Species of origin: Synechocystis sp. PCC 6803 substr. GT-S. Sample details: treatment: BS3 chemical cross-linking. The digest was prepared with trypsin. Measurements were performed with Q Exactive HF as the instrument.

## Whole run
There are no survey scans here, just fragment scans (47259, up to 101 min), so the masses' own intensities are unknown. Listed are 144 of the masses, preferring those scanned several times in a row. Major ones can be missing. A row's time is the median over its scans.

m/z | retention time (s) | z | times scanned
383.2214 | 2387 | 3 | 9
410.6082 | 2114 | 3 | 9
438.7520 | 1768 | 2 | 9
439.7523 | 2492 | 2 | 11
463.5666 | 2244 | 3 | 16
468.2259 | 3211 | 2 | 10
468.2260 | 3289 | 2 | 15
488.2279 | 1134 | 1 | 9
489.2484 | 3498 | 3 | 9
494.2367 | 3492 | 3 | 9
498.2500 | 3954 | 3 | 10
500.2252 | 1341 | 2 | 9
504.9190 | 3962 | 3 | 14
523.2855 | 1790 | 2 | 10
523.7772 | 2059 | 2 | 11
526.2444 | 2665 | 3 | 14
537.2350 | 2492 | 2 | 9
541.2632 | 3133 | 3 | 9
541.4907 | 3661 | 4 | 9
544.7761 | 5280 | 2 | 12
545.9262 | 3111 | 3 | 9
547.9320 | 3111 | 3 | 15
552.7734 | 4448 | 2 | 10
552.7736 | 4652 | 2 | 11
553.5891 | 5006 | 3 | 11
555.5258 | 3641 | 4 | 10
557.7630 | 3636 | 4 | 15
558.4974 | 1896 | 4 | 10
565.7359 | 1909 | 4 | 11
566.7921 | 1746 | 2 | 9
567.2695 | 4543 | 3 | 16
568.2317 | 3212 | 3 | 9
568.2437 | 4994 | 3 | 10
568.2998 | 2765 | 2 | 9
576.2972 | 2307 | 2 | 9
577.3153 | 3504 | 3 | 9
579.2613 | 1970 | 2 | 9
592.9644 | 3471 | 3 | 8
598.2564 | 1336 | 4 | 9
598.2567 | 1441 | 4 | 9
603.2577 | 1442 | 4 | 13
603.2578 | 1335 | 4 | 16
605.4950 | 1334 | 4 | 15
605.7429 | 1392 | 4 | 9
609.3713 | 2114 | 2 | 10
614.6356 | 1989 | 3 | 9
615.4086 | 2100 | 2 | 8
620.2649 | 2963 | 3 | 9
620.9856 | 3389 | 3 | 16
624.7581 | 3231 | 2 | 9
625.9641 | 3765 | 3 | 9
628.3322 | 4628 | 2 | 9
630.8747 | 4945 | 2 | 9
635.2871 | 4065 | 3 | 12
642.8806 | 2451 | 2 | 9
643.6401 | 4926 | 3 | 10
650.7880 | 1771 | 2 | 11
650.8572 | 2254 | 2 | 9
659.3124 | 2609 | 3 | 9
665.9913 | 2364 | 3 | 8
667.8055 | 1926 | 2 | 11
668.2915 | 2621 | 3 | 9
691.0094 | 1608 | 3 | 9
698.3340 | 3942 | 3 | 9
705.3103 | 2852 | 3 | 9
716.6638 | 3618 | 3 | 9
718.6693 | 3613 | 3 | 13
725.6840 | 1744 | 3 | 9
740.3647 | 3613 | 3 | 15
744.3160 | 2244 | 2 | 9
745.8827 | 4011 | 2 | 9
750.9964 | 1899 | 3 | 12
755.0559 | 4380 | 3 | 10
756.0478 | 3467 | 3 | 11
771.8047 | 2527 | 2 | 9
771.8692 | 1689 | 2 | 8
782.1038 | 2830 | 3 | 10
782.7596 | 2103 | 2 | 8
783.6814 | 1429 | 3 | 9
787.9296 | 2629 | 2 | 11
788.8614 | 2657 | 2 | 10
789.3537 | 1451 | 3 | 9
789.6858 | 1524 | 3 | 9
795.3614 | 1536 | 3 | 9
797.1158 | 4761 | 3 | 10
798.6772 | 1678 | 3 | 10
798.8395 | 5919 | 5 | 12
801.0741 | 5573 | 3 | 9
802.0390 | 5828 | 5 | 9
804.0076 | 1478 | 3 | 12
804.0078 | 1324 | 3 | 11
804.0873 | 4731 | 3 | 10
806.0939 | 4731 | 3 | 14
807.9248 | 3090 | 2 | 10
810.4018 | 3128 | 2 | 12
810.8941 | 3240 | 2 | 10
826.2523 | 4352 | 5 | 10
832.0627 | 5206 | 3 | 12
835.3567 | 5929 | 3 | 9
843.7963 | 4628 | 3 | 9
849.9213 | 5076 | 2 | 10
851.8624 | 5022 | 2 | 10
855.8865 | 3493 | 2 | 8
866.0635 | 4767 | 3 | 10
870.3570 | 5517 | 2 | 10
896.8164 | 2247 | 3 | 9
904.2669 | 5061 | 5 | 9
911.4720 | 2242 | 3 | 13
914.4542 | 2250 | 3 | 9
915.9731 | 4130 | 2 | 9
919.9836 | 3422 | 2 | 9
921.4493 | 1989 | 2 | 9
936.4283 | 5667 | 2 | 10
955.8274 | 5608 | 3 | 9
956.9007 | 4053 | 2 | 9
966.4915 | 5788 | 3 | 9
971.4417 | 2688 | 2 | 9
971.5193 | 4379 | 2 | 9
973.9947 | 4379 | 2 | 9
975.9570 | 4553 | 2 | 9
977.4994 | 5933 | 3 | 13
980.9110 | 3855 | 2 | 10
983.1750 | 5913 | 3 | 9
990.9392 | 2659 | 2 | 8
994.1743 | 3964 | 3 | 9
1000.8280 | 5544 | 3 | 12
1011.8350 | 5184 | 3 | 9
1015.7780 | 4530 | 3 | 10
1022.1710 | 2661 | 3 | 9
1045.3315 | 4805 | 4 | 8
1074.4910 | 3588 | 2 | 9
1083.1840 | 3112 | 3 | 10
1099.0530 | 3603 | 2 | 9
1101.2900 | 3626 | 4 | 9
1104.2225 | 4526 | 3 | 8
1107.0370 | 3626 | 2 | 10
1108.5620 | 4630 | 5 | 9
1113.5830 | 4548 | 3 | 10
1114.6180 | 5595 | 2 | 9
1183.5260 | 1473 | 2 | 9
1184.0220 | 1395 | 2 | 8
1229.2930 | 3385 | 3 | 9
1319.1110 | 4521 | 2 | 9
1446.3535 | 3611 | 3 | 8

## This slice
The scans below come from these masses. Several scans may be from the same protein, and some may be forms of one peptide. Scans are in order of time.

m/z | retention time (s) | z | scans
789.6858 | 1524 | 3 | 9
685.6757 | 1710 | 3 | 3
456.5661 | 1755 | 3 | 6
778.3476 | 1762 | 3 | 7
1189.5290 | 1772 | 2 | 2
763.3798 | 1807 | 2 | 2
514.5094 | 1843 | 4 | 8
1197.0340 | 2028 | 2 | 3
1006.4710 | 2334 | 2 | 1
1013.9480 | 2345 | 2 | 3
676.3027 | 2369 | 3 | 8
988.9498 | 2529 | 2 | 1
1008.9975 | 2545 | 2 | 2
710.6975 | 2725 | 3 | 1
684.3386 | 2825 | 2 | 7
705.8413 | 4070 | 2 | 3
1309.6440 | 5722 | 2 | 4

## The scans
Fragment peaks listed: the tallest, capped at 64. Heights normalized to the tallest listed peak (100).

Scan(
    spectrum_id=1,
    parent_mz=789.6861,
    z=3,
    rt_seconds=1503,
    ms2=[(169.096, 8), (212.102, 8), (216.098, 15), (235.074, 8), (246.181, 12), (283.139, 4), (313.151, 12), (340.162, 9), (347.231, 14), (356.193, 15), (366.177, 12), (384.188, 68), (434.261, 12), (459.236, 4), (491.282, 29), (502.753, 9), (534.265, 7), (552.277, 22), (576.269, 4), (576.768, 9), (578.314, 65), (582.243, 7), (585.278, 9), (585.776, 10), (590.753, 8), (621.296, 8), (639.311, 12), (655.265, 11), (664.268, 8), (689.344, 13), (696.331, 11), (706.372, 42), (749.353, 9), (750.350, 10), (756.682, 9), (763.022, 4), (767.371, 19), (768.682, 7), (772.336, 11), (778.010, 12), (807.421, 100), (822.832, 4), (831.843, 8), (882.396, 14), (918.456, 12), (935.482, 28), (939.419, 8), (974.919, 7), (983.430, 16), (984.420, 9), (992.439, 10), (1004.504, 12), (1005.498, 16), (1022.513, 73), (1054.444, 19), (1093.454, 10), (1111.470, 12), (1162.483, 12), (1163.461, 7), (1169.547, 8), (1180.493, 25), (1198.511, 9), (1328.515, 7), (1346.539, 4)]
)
Matches:
1) APNTPASGAN(deam)GDGSM(ox)SQTQSGSTVK (firm, 98%)
Source protein: Protease 1 (P15636, Achromobacter lyticus), a common contaminant
Assignments: 246.18: y2, 347.23: y3, 434.26: y4, 491.28: y5, 578.31: y6, 706.37: y7, 807.42: y8, 935.48: y9, 1022.51: y10, 1169.55: y11, 585.28: y11^2, 992.44: y21^2, 169.10: b2, 283.14: b3, 384.19: b4, 552.28: b6, 639.31: b7, 696.33: b8, 767.37: b9, 882.40: b10, 939.42: b11, 1054.44: b12, 1111.47: b13, 689.34: y7-17, 918.46: y9-17, 459.24: y9-18^2, 1004.50: y10-18, 502.75: y10-18^2, 576.27: y11-18^2, 576.77: y11-17^2, 983.43: y21-18^2, 366.18: b4-18, 534.27: b6-18, 621.30: b7-18, 749.35: b9-18, 1093.45: b13-18, 1180.49: b14-18, 1328.52: b15-17, 356.19: a4, 212.10: internal PN, 216.10: internal NT, 235.07: internal SM(ox), 313.15: internal PNT, 585.78: y11^2+i

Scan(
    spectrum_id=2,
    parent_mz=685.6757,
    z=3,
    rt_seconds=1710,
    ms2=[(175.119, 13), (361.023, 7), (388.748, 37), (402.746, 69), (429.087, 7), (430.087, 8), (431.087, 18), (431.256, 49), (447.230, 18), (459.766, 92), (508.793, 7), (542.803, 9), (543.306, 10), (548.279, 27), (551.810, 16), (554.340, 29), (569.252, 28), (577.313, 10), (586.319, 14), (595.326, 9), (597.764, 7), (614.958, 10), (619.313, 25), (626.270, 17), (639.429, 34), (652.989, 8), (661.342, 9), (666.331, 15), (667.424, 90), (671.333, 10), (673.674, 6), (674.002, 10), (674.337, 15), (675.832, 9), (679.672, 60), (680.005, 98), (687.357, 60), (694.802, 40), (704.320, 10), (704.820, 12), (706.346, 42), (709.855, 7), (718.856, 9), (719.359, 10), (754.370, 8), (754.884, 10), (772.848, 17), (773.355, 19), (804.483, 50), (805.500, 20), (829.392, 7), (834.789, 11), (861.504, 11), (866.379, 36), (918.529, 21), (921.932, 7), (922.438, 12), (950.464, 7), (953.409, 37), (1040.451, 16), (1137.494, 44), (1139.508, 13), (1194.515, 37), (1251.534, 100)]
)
Matches:
1) RVLGQLHGGPSSC(cam)SATGTNR (firm, 99%)
Source protein: Protease 1 (P15636, Achromobacter lyticus), a common contaminant
Assignments: 175.12: y1, 447.23: y4, 548.28: y5, 619.31: y6, 706.35: y7, 866.38: y8, 953.41: y9, 1040.45: y10, 1137.49: y11, 569.25: y11^2, 1194.52: y12, 597.76: y12^2, 1251.53: y13, 626.27: y13^2, 694.80: y14^2, 554.34: b5, 667.42: b6, 804.48: b7, 402.75: b7^2, 861.50: b8, 431.26: b8^2, 918.53: b9, 459.77: b9^2, 551.81: b11^2, 595.33: b12^2, 718.86: b14^2, 754.37: b15^2, 542.80: b11-18^2, 586.32: b12-18^2, 666.33: b13-18^2, 709.86: b14-18^2, 639.43: a6, 679.67: p-18^3, 680.01: p-17^3, 543.31: b11-18^2+i, 719.36: b14^2+i

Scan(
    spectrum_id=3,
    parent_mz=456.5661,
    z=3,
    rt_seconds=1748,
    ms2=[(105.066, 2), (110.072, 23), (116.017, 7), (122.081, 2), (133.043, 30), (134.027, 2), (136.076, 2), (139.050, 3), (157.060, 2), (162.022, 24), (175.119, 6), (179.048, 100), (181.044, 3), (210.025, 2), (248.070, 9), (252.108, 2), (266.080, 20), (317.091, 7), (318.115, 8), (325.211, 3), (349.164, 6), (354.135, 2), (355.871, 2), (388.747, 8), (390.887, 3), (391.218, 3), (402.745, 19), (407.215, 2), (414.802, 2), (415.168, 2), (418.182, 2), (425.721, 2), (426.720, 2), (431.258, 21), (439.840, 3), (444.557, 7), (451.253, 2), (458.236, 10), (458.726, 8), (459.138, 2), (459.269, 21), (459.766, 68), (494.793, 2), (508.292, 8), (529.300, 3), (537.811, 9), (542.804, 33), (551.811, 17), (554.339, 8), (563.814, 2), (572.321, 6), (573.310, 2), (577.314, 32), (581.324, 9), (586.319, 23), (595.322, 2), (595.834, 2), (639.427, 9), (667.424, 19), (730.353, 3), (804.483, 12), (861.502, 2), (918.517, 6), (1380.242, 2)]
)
Against scan 2, the neutral mass is about 687.33 Da lighter. Recurring here: that scan's b7, b7^2, b8, b8^2, b9, b9^2, b11^2 and b12^2. Moved by the same mass: that scan's y8 to 179.05 (y1 here), y9 to 266.08 (y2 here).
Matches:
1) RVLGQLHGGPSSC(cam) (firm, 99%)
Source protein: Protease 1 (P15636, Achromobacter lyticus), a common contaminant
Assignments: 179.05: y1, 266.08: y2, 554.34: b5, 667.42: b6, 804.48: b7, 402.75: b7^2, 861.50: b8, 431.26: b8^2, 918.52: b9, 459.77: b9^2, 508.29: b10^2, 551.81: b11^2, 595.32: b12^2, 248.07: y2-18, 325.21: b6-18^2, 451.25: b9-17^2, 542.80: b11-18^2, 586.32: b12-18^2, 639.43: a6, 252.11: internal HGG, 349.16: internal HGGP, 110.07: Imm-H, 133.04: Imm-C(cam)

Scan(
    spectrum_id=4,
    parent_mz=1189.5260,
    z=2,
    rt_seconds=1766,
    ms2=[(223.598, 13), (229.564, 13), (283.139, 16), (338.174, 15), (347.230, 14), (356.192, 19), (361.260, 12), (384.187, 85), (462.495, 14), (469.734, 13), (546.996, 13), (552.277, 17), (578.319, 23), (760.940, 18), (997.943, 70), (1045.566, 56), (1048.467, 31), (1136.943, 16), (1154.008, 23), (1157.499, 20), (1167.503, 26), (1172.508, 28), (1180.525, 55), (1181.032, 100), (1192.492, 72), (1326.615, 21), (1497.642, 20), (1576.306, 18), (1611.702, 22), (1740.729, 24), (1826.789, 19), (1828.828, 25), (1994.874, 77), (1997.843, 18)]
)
Matches:
1) APNTPASGANGDGSMS(fo)QTQSGSTVK (speculative, 15%)
2) APNTPASGANGDGS(fo)MSQTQSGSTVK (speculative, 15%)
3) APNTPASGANGDGSMSQT(fo)QSGSTVK (speculative, 5%)
4) another sequence or form (fair, 65%)
Too few site-determining ions to place the modification firmly.
Source protein: Protease 1 (P15636, Achromobacter lyticus), a common contaminant, if the peptide is right
Assignments (best match): 347.23: y3, 578.32: y6, 1497.64: y15, 1611.70: y16, 1826.79: y19, 1994.87: y21, 997.94: y21^2, 1048.47: y22^2, 1154.01: y24^2, 283.14: b3, 384.19: b4, 552.28: b6, 356.19: a4, 1180.53: p-18^2, 1181.03: p-17^2

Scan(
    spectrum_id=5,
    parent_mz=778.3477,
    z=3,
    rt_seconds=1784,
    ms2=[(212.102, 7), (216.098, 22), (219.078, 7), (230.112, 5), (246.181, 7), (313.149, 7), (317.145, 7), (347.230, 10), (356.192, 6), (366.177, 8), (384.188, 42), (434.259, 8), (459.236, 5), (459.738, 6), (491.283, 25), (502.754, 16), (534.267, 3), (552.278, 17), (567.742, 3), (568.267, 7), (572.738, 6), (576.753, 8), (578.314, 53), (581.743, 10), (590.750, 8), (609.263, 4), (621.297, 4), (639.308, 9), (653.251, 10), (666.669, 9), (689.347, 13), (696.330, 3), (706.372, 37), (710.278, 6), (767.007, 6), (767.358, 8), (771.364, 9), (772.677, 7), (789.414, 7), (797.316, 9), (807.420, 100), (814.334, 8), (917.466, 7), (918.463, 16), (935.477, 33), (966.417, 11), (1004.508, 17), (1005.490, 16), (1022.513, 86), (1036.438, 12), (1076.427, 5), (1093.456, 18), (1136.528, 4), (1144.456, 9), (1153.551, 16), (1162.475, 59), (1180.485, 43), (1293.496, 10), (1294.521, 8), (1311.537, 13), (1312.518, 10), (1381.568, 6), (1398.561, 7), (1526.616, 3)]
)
Against scan 1, this peptide measures about 34.02 Da lighter. Shared peaks include that scan's y3, y4, y5, y6, y7, y8, y9 and y10.
Matches:
1) APNTPASGAN(-nh3)GDGSMSQTQSGSTVK (fair, 70%)
2) another sequence or form (speculative, 30%)
Source protein: Protease 1 (P15636, Achromobacter lyticus), a common contaminant, if the peptide is right
Assignments: 246.18: y2, 347.23: y3, 434.26: y4, 491.28: y5, 578.31: y6, 706.37: y7, 807.42: y8, 935.48: y9, 1022.51: y10, 1153.55: y11, 384.19: b4, 552.28: b6, 639.31: b7, 696.33: b8, 1036.44: b12, 1093.46: b13, 1180.49: b14, 1311.54: b15, 1398.56: b16, 1526.62: b17, 689.35: y7-17, 789.41: y8-18, 917.47: y9-18, 918.46: y9-17, 459.24: y9-18^2, 1004.51: y10-18, 1005.49: y10-17, 502.75: y10-18^2, 1136.53: y11-17, 568.27: y11-18^2, 966.42: y21-18^2, 366.18: b4-18, 534.27: b6-18, 621.30: b7-18, 1076.43: b13-17, 1162.48: b14-18, 356.19: a4, 772.68: p-17^3, 212.10: internal PN, 216.10: internal NT, 219.08: internal SM, 230.11: internal QT, 313.15: internal PNT, 317.15: internal SQT, 459.74: y9-18^2+i

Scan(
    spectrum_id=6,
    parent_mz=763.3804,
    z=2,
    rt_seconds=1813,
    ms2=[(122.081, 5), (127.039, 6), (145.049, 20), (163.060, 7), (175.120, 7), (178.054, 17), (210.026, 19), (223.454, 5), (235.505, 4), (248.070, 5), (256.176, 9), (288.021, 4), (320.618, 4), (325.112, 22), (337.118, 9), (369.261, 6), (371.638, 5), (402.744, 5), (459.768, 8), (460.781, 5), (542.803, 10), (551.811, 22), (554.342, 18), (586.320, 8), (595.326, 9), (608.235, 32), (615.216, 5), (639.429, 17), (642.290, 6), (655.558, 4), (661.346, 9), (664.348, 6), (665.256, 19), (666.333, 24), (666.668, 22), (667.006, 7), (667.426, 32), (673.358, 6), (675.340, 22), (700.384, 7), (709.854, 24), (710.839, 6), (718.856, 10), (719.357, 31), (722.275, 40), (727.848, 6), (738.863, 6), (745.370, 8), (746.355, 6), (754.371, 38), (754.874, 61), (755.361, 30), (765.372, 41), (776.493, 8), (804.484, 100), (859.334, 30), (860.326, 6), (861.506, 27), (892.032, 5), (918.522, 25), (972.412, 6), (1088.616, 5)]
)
Against scan 3, this peptide measures about 158.07 Da heavier. Shared peaks include scan 3's b6, b7, b7^2, b8, b9, b9^2, b11^2 and b12^2. Moved by the same mass: that scan's y1 to 337.12 (y3 here).
Matches:
1) RVLGQLHGGPSSC(cam)SA (firm, 99%)
Source protein: Protease 1 (P15636, Achromobacter lyticus), a common contaminant
Assignments: 337.12: y3, 608.24: y6, 665.26: y7, 722.28: y8, 859.33: y9, 972.41: y10, 256.18: b2, 369.26: b3, 554.34: b5, 667.43: b6, 804.48: b7, 402.74: b7^2, 861.51: b8, 918.52: b9, 459.77: b9^2, 551.81: b11^2, 595.33: b12^2, 675.34: b13^2, 718.86: b14^2, 542.80: b11-18^2, 586.32: b12-18^2, 666.33: b13-18^2, 709.85: b14-18^2, 639.43: a6, 776.49: a7, 754.37: p-18^2, 754.87: p-17^2, 248.07: internal SC(cam)

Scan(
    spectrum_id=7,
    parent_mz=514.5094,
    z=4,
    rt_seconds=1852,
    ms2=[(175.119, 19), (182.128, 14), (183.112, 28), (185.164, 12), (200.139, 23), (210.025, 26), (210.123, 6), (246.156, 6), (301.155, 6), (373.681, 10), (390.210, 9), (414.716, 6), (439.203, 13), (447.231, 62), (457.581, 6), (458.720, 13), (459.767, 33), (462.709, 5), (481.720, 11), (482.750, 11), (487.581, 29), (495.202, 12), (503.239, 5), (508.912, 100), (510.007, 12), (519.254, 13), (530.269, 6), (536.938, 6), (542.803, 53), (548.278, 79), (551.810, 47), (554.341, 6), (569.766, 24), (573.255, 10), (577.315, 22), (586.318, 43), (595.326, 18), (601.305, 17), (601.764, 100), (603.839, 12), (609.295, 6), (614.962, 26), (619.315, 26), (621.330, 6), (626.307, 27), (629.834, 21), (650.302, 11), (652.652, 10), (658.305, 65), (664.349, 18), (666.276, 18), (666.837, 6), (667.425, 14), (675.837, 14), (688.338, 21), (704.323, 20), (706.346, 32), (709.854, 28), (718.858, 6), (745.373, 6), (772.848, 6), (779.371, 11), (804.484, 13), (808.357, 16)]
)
The same neutral mass as scan 2, at another charge, but 2 min later. Recurring here: that scan's b11^2, b12^2, b14^2, y1, y4, y5, y6 and y7.
Matches:
1) RVLGQLHGGPSSC(cam)SATGTNR (firm, 99%)
Source protein: Protease 1 (P15636, Achromobacter lyticus), a common contaminant
Assignments: 175.12: y1, 390.21: y3, 447.23: y4, 548.28: y5, 619.32: y6, 706.35: y7, 554.34: b5, 667.43: b6, 804.48: b7, 459.77: b9^2, 551.81: b11^2, 595.33: b12^2, 718.86: b14^2, 536.94: b16^3, 530.27: y5-18, 601.31: y6-18, 301.16: y6-18^2, 688.34: y7-18, 542.80: b11-18^2, 586.32: b12-18^2, 709.85: b14-18^2, 745.37: b15-18^2, 510.01: p-18^4

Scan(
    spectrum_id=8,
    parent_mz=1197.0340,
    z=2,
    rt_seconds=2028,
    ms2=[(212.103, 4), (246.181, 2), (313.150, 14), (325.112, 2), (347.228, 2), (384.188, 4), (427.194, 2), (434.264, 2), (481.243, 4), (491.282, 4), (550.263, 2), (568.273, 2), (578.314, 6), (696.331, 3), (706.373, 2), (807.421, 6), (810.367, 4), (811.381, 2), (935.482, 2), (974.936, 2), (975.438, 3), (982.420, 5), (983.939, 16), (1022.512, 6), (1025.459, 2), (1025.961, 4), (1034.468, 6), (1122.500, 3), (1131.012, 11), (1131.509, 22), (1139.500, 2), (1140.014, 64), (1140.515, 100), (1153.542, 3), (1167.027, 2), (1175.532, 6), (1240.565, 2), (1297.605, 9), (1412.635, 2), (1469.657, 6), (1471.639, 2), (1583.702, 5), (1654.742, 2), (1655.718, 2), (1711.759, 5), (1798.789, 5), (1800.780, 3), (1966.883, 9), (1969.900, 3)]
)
Against scan 1, the neutral mass is about 26.02 Da heavier. The peaks in common include scan 1's y3, y4, y5, y6, y7, y8, y9 and y10.
Matches:
1) (carb)-APNTPASGANGDGSMSQTQSGSTVK (fair, 80%)
2) another sequence or form (speculative, 20%)
Source protein: Protease 1 (P15636, Achromobacter lyticus), a common contaminant, if the peptide is right
Assignments: 246.18: y2, 347.23: y3, 434.26: y4, 491.28: y5, 578.31: y6, 706.37: y7, 807.42: y8, 935.48: y9, 1022.51: y10, 1153.54: y11, 1297.61: y13, 1412.64: y14, 1469.66: y15, 1583.70: y16, 1654.74: y17, 1711.76: y18, 1798.79: y19, 1966.88: y21, 983.94: y21^2, 1034.47: y22^2, 1140.01: y24^2, 212.10: b2, 427.19: b4, 810.37: b9, 974.94: y21-18^2, 975.44: y21-17^2, 1025.46: y22-18^2, 1025.96: y22-17^2, 1131.01: y24-18^2, 1131.51: y24-17^2, 313.15: internal PNT, 384.19: internal NTPA, 481.24: internal PNTPA, 568.27: internal PNTPAS, 1140.52: y24^2+i

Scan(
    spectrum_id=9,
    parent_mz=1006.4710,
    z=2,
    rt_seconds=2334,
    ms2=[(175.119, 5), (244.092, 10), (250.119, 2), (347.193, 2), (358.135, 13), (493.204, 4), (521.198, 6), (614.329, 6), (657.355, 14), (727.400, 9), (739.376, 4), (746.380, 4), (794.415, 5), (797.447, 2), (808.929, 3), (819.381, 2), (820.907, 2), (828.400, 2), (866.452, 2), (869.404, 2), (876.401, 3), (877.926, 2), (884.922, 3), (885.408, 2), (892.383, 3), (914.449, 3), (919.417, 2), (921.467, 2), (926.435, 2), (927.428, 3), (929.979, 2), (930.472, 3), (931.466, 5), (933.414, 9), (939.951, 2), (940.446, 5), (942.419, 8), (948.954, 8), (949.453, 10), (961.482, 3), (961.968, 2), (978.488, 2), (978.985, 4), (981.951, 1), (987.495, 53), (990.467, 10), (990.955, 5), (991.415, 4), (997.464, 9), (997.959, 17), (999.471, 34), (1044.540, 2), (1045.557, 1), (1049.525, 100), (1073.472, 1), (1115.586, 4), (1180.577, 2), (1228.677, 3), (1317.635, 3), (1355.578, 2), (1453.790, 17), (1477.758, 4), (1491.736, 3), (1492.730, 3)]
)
Matches: unassigned

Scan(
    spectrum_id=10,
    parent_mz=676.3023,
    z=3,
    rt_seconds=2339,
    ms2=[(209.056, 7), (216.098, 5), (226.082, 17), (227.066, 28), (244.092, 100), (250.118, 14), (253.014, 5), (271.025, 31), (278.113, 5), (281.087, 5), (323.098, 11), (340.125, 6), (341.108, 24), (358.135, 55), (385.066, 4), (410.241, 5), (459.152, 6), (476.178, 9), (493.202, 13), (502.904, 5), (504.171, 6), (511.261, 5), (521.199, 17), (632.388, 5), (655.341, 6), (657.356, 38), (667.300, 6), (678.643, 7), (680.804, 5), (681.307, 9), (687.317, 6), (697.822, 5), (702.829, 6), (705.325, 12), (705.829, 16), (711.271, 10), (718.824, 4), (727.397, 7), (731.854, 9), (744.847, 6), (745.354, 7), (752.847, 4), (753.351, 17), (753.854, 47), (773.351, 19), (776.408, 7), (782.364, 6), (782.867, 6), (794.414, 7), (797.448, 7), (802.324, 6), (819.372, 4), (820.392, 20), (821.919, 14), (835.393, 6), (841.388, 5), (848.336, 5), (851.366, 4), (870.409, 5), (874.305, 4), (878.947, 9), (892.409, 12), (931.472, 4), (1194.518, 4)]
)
Matches: no reliable match

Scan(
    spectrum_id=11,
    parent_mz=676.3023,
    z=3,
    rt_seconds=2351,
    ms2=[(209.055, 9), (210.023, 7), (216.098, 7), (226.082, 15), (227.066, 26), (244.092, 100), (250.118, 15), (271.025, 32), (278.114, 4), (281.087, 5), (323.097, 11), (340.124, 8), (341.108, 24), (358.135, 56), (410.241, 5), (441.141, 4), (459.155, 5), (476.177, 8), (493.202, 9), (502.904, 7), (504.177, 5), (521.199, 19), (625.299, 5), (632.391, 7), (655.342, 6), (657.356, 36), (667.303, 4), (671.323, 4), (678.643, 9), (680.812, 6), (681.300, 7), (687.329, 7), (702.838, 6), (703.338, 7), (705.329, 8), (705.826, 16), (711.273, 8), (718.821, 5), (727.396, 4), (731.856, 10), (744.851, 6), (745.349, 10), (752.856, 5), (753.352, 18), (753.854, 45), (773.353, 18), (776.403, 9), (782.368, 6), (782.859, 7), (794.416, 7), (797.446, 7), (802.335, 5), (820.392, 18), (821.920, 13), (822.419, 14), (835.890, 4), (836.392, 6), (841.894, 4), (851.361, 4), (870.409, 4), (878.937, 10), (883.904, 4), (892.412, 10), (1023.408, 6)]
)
Matches: not identified

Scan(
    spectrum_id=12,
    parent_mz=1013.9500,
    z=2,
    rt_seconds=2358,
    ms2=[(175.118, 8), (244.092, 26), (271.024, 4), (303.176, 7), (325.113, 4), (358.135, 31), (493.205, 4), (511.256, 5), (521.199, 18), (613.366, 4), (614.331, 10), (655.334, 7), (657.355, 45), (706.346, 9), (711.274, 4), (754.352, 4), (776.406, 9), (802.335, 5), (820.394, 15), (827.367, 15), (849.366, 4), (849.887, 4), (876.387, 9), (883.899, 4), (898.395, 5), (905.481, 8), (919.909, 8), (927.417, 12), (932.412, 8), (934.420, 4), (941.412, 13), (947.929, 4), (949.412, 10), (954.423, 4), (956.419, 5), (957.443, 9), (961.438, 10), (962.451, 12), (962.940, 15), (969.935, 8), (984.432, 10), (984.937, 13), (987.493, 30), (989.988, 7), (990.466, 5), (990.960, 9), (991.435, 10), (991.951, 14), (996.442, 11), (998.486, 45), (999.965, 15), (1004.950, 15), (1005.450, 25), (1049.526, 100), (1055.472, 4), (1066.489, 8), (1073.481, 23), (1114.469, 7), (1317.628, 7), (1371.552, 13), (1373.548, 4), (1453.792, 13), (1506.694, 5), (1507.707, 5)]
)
Matches:
1) DQNYPGAIAIHHPNVAEK + an iron(III) ion in place of three protons (+52.911 Da) (site open) (tentative, 40%)
2) another sequence or form (tentative, 60%)
Source protein: Protease 1 (P15636, Achromobacter lyticus), a common contaminant, if the peptide is right
Assignments: 1506.69: y14, 244.09: b2, 358.14: b3, 521.20: b4, 1317.63: b12, 883.90: y16-17^2, 947.93: y17-17^2, 493.21: a4, 1004.95: p-18^2, 1005.45: p-18^2+i, 1507.71: y14+i

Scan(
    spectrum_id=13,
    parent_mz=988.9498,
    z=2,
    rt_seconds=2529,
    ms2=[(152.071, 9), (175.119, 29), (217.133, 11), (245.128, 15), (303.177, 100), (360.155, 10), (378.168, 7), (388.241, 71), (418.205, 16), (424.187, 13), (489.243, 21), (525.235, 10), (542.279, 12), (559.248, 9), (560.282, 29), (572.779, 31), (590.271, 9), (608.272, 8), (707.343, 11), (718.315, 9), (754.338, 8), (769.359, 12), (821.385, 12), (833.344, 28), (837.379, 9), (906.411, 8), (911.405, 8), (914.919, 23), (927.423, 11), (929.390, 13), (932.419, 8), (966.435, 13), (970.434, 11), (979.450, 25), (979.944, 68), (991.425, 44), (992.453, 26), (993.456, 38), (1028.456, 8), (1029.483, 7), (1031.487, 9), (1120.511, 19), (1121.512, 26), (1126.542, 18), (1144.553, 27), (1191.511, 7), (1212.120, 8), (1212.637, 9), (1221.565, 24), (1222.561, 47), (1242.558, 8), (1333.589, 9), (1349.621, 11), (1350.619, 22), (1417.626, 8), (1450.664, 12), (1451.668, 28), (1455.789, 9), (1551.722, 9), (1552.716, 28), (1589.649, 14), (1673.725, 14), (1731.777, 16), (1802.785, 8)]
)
Matches:
1) VSGSC(cam)NIDVVC(cam)PEGDGRR (good, 90%)
Source protein: Protease 1 (P15636, Achromobacter lyticus), a common contaminant
Assignments: 175.12: y1, 388.24: y3, 560.28: y5, 1144.55: y10, 572.78: y10^2, 718.32: b7, 833.34: b8, 932.42: b9, 1031.49: b10, 1191.51: b11, 1417.63: b13, 1589.65: b15, 1802.79: b17, 542.28: y5-18, 769.36: y7-17, 929.39: y8-17, 1028.46: y9-17, 1126.54: y10-18, 1242.56: y11-17, 979.94: p-18^2

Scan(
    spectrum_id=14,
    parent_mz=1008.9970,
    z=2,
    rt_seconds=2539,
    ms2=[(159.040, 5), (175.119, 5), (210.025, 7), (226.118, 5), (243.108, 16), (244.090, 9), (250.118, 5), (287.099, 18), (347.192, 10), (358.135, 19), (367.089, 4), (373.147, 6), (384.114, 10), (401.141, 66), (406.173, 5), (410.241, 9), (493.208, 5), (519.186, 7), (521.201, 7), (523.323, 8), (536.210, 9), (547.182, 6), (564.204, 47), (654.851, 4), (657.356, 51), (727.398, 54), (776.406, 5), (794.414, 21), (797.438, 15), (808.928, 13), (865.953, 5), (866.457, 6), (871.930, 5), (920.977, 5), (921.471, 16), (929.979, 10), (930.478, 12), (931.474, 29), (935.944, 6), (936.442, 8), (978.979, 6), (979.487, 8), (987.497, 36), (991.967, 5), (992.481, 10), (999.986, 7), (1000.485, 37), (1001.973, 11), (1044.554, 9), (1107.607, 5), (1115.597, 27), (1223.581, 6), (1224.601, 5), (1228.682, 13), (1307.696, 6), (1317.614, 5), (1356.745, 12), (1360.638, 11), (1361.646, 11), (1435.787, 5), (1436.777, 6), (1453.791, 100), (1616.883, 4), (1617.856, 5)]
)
Matches:
1) (carb)-DQNYPGAIAIHHPNVAEK (good, 85%)
2) another sequence or form (speculative, 15%)
Source protein: Protease 1 (P15636, Achromobacter lyticus), a common contaminant
Assignments: 347.19: y3, 657.36: y6, 794.41: y7, 931.47: y8, 1044.55: y9, 1115.60: y10, 1228.68: y11, 1356.75: y13, 1453.79: y14, 727.40: y14^2, 808.93: y15^2, 865.95: y16^2, 929.98: y17^2, 159.04: b1, 287.10: b2, 401.14: b3, 564.20: b4, 1223.58: b11, 1360.64: b12, 935.94: b17^2, 776.41: y7-18, 1435.79: y14-18, 1436.78: y14-17, 920.98: y17-18^2, 921.47: y17-17^2, 384.11: b3-17, 547.18: b4-17, 373.15: a3, 536.21: a4, 999.99: p-18^2, 1000.49: p-17^2, 226.12: internal PGA, 243.11: internal QN, 406.17: internal QNY, 410.24: internal PGAIA, 523.32: internal PGAIAI, 866.46: y16^2+i, 930.48: y17^2+i, 936.44: b17^2+i, 1361.65: b12+i

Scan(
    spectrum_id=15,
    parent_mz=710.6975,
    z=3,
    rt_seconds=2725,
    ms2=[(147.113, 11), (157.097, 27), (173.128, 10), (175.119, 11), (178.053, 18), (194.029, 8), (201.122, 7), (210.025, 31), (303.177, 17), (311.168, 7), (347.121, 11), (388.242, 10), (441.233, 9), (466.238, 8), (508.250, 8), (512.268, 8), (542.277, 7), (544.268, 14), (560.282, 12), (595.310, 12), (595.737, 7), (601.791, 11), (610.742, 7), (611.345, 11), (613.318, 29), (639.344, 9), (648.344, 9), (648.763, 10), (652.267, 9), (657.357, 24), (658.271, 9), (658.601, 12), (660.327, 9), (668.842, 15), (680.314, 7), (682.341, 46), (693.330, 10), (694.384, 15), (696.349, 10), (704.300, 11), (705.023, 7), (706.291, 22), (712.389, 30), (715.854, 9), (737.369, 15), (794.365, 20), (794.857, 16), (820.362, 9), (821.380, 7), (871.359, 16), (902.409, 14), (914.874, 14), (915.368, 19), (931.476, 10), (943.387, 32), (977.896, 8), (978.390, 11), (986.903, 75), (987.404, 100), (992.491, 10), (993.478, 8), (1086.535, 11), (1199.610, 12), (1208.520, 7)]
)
Compared with scan 14, this peptide measures about 113.09 Da heavier. Shared peaks include scan 14's y6 and y8. Moved by the same mass, divided by the ion's charge: scan 14's b17^2 to 992.49 (b18^2 here).
Matches:
1) RDQNYPGAIAIHHPNVAEK (good, 90%)
Source protein: Protease 1 (P15636, Achromobacter lyticus), a common contaminant
Assignments: 147.11: y1, 657.36: y6, 931.48: y8, 466.24: y8^2, 902.41: b8, 508.25: b9^2, 1086.54: b10, 1199.61: b11, 668.84: b12^2, 737.37: b13^2, 992.49: b18^2, 639.34: y6-18, 660.33: b12-17^2, 705.02: p-17^3

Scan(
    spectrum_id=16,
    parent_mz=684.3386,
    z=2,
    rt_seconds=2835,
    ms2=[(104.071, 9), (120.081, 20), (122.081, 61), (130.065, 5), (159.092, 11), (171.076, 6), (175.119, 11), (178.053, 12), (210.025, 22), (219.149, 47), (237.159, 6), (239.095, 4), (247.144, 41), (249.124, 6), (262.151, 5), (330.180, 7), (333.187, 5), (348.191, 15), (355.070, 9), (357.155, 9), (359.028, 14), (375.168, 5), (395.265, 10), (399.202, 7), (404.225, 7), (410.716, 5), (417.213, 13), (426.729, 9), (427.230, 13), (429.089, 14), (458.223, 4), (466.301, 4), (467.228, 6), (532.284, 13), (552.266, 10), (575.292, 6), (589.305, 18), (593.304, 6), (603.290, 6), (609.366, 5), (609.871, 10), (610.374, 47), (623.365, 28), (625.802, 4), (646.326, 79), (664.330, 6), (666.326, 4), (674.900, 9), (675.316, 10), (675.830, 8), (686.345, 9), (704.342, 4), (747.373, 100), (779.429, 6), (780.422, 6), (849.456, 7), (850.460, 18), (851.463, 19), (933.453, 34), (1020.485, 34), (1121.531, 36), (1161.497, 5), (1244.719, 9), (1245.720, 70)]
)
Matches:
1) VFTSWTGGGAAASR (firm, 99%)
Source protein: Protease 1 (P15636, Achromobacter lyticus), a common contaminant
Assignments: 175.12: y1, 262.15: y2, 333.19: y3, 404.23: y4, 532.28: y6, 589.31: y7, 646.33: y8, 747.37: y9, 933.45: y10, 467.23: y10^2, 1020.49: y11, 1121.53: y12, 247.14: b2, 348.19: b3, 458.22: y10-18^2, 552.27: y12-18^2, 625.80: y13-18^2, 330.18: b3-18, 417.21: b4-18, 603.29: b5-18, 704.34: b6-18, 219.15: a2, 675.83: p-17^2, 249.12: internal FT, 357.16: internal TSW-18, 375.17: internal TSW, 120.08: Imm-F, 159.09: Imm-W

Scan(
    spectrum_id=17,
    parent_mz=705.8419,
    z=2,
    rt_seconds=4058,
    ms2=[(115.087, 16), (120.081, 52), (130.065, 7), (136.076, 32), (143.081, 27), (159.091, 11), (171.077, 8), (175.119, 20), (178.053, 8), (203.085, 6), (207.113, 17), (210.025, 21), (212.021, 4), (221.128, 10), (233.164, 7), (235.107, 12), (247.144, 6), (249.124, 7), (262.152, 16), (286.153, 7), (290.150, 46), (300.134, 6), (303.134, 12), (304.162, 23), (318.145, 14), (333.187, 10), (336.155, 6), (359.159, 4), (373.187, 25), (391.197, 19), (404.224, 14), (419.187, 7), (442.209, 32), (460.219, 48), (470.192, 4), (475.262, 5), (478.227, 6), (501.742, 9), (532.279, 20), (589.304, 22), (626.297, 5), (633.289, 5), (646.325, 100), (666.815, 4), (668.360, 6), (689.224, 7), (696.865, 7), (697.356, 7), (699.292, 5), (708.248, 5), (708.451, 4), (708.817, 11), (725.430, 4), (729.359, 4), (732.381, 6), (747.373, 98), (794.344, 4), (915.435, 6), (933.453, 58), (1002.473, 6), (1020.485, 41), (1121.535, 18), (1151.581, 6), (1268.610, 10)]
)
Relative to scan 16, this peptide measures about 43.01 Da heavier. Shared peaks include scan 16's y4, y6, y7, y8, y9, y10, y11 and y12. Moved by the same mass: that scan's b2 to 290.15, b3 to 391.20.
Matches:
1) (carb)-VFTSWTGGGAAASR (good, 90%)
Source protein: Protease 1 (P15636, Achromobacter lyticus), a common contaminant
Assignments: 175.12: y1, 262.15: y2, 333.19: y3, 404.22: y4, 475.26: y5, 532.28: y6, 589.30: y7, 646.33: y8, 747.37: y9, 933.45: y10, 1020.49: y11, 1121.54: y12, 1268.61: y13, 143.08: b1, 290.15: b2, 391.20: b3, 478.23: b4, 286.15: y7-18^2, 729.36: y9-18, 915.44: y10-18, 1002.47: y11-18, 501.74: y11-18^2, 373.19: b3-18, 460.22: b4-18, 115.09: a1, 221.13: internal FT-28, 249.12: internal FT, 318.15: internal FTS-18, 336.16: internal FTS, 120.08: Imm-F, 159.09: Imm-W

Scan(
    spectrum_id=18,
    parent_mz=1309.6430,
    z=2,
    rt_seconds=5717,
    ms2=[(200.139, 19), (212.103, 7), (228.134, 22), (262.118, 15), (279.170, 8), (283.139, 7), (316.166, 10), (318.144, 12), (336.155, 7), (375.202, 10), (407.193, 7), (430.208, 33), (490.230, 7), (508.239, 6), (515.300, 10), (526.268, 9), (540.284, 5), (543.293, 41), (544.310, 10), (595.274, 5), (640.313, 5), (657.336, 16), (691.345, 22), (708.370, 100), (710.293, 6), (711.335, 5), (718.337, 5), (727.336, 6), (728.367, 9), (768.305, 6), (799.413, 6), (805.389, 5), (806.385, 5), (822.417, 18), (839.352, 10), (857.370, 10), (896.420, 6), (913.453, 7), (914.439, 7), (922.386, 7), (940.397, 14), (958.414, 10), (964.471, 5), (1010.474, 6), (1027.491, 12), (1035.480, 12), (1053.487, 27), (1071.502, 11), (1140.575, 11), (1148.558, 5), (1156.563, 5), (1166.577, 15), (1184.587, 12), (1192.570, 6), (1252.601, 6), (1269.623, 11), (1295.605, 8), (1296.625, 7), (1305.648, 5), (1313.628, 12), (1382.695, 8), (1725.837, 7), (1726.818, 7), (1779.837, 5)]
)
Matches:
1) ATYATSDFTLLELNNAANPAFNLF (firm, 99%)
Source protein: Protease 1 (P15636, Achromobacter lyticus), a common contaminant
Assignments: 279.17: y2, 540.28: y4, 708.37: y6, 822.42: y7, 1192.57: y11, 1305.65: y12, 336.16: b3, 407.19: b4, 508.24: b5, 595.27: b6, 710.29: b7, 857.37: b8, 958.41: b9, 1071.50: b10, 1184.59: b11, 1313.63: b12, 1725.84: b16, 375.20: y3-18, 691.35: y6-17, 805.39: y7-17, 318.14: b3-18, 490.23: b5-18, 839.35: b8-18, 940.40: b9-18, 1053.49: b10-18, 1166.58: b11-18, 1295.61: b12-18, 1779.84: b17-17, 200.14: internal LN-28, 212.10: internal NP, 228.13: internal LN, 262.12: internal FN, 283.14: internal ANP, 316.17: internal PAF, 430.21: internal NPAF, 543.29: internal PAFNL, 806.39: y7-17+i

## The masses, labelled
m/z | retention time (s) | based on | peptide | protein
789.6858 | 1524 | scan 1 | APNTPASGAN(deam)GDGSM(ox)SQTQSGSTVK | Protease 1 (P15636) of Achromobacter lyticus, a contaminant
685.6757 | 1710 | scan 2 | RVLGQLHGGPSSC(cam)SATGTNR | Protease 1 (P15636) of Achromobacter lyticus, a contaminant
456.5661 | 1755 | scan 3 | RVLGQLHGGPSSC(cam) | Protease 1 (P15636) of Achromobacter lyticus, a contaminant
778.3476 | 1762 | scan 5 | APNTPASGAN(-nh3)GDGSMSQTQSGSTVK (uncertain) | Protease 1 (P15636) of Achromobacter lyticus, a contaminant, if the peptide is right
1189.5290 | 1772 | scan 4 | APNTPASGANGDGSMS(fo)QTQSGSTVK (only a guess) | Protease 1 (P15636) of Achromobacter lyticus, a contaminant, if the peptide is right
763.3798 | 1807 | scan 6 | RVLGQLHGGPSSC(cam)SA | Protease 1 (P15636) of Achromobacter lyticus, a contaminant
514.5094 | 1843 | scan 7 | RVLGQLHGGPSSC(cam)SATGTNR | Protease 1 (P15636) of Achromobacter lyticus, a contaminant
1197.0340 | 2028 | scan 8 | (carb)-APNTPASGANGDGSMSQTQSGSTVK (uncertain) | Protease 1 (P15636) of Achromobacter lyticus, a contaminant, if the peptide is right
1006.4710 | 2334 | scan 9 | unknown | -
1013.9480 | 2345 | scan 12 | DQNYPGAIAIHHPNVAEK with an iron(III) ion in place of three protons (+52.911 Da) (unlocalised) (only a guess) | Protease 1 (P15636) of Achromobacter lyticus, a contaminant, if the peptide is right
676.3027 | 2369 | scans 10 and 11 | unknown | -
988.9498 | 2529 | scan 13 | VSGSC(cam)NIDVVC(cam)PEGDGRR | Protease 1 (P15636) of Achromobacter lyticus, a contaminant
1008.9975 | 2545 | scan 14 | (carb)-DQNYPGAIAIHHPNVAEK | Protease 1 (P15636) of Achromobacter lyticus, a contaminant
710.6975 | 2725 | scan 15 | RDQNYPGAIAIHHPNVAEK | Protease 1 (P15636) of Achromobacter lyticus, a contaminant
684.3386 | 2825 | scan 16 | VFTSWTGGGAAASR | Protease 1 (P15636) of Achromobacter lyticus, a contaminant
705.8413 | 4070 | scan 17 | (carb)-VFTSWTGGGAAASR | Protease 1 (P15636) of Achromobacter lyticus, a contaminant
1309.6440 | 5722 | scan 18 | ATYATSDFTLLELNNAANPAFNLF | Protease 1 (P15636) of Achromobacter lyticus, a contaminant

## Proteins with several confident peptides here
- Scans 1, 2, 3, 6, 7, 13, 14, 15, 16, 17 and 18: 9 peptides of Protease 1 (P15636, Achromobacter lyticus), a common contaminant. These scans cover residues 207-224, 287-335, 342-360, 409-428 and 435-448 of its 653 residues. Scans 4, 5, 8 and 12 may belong here too.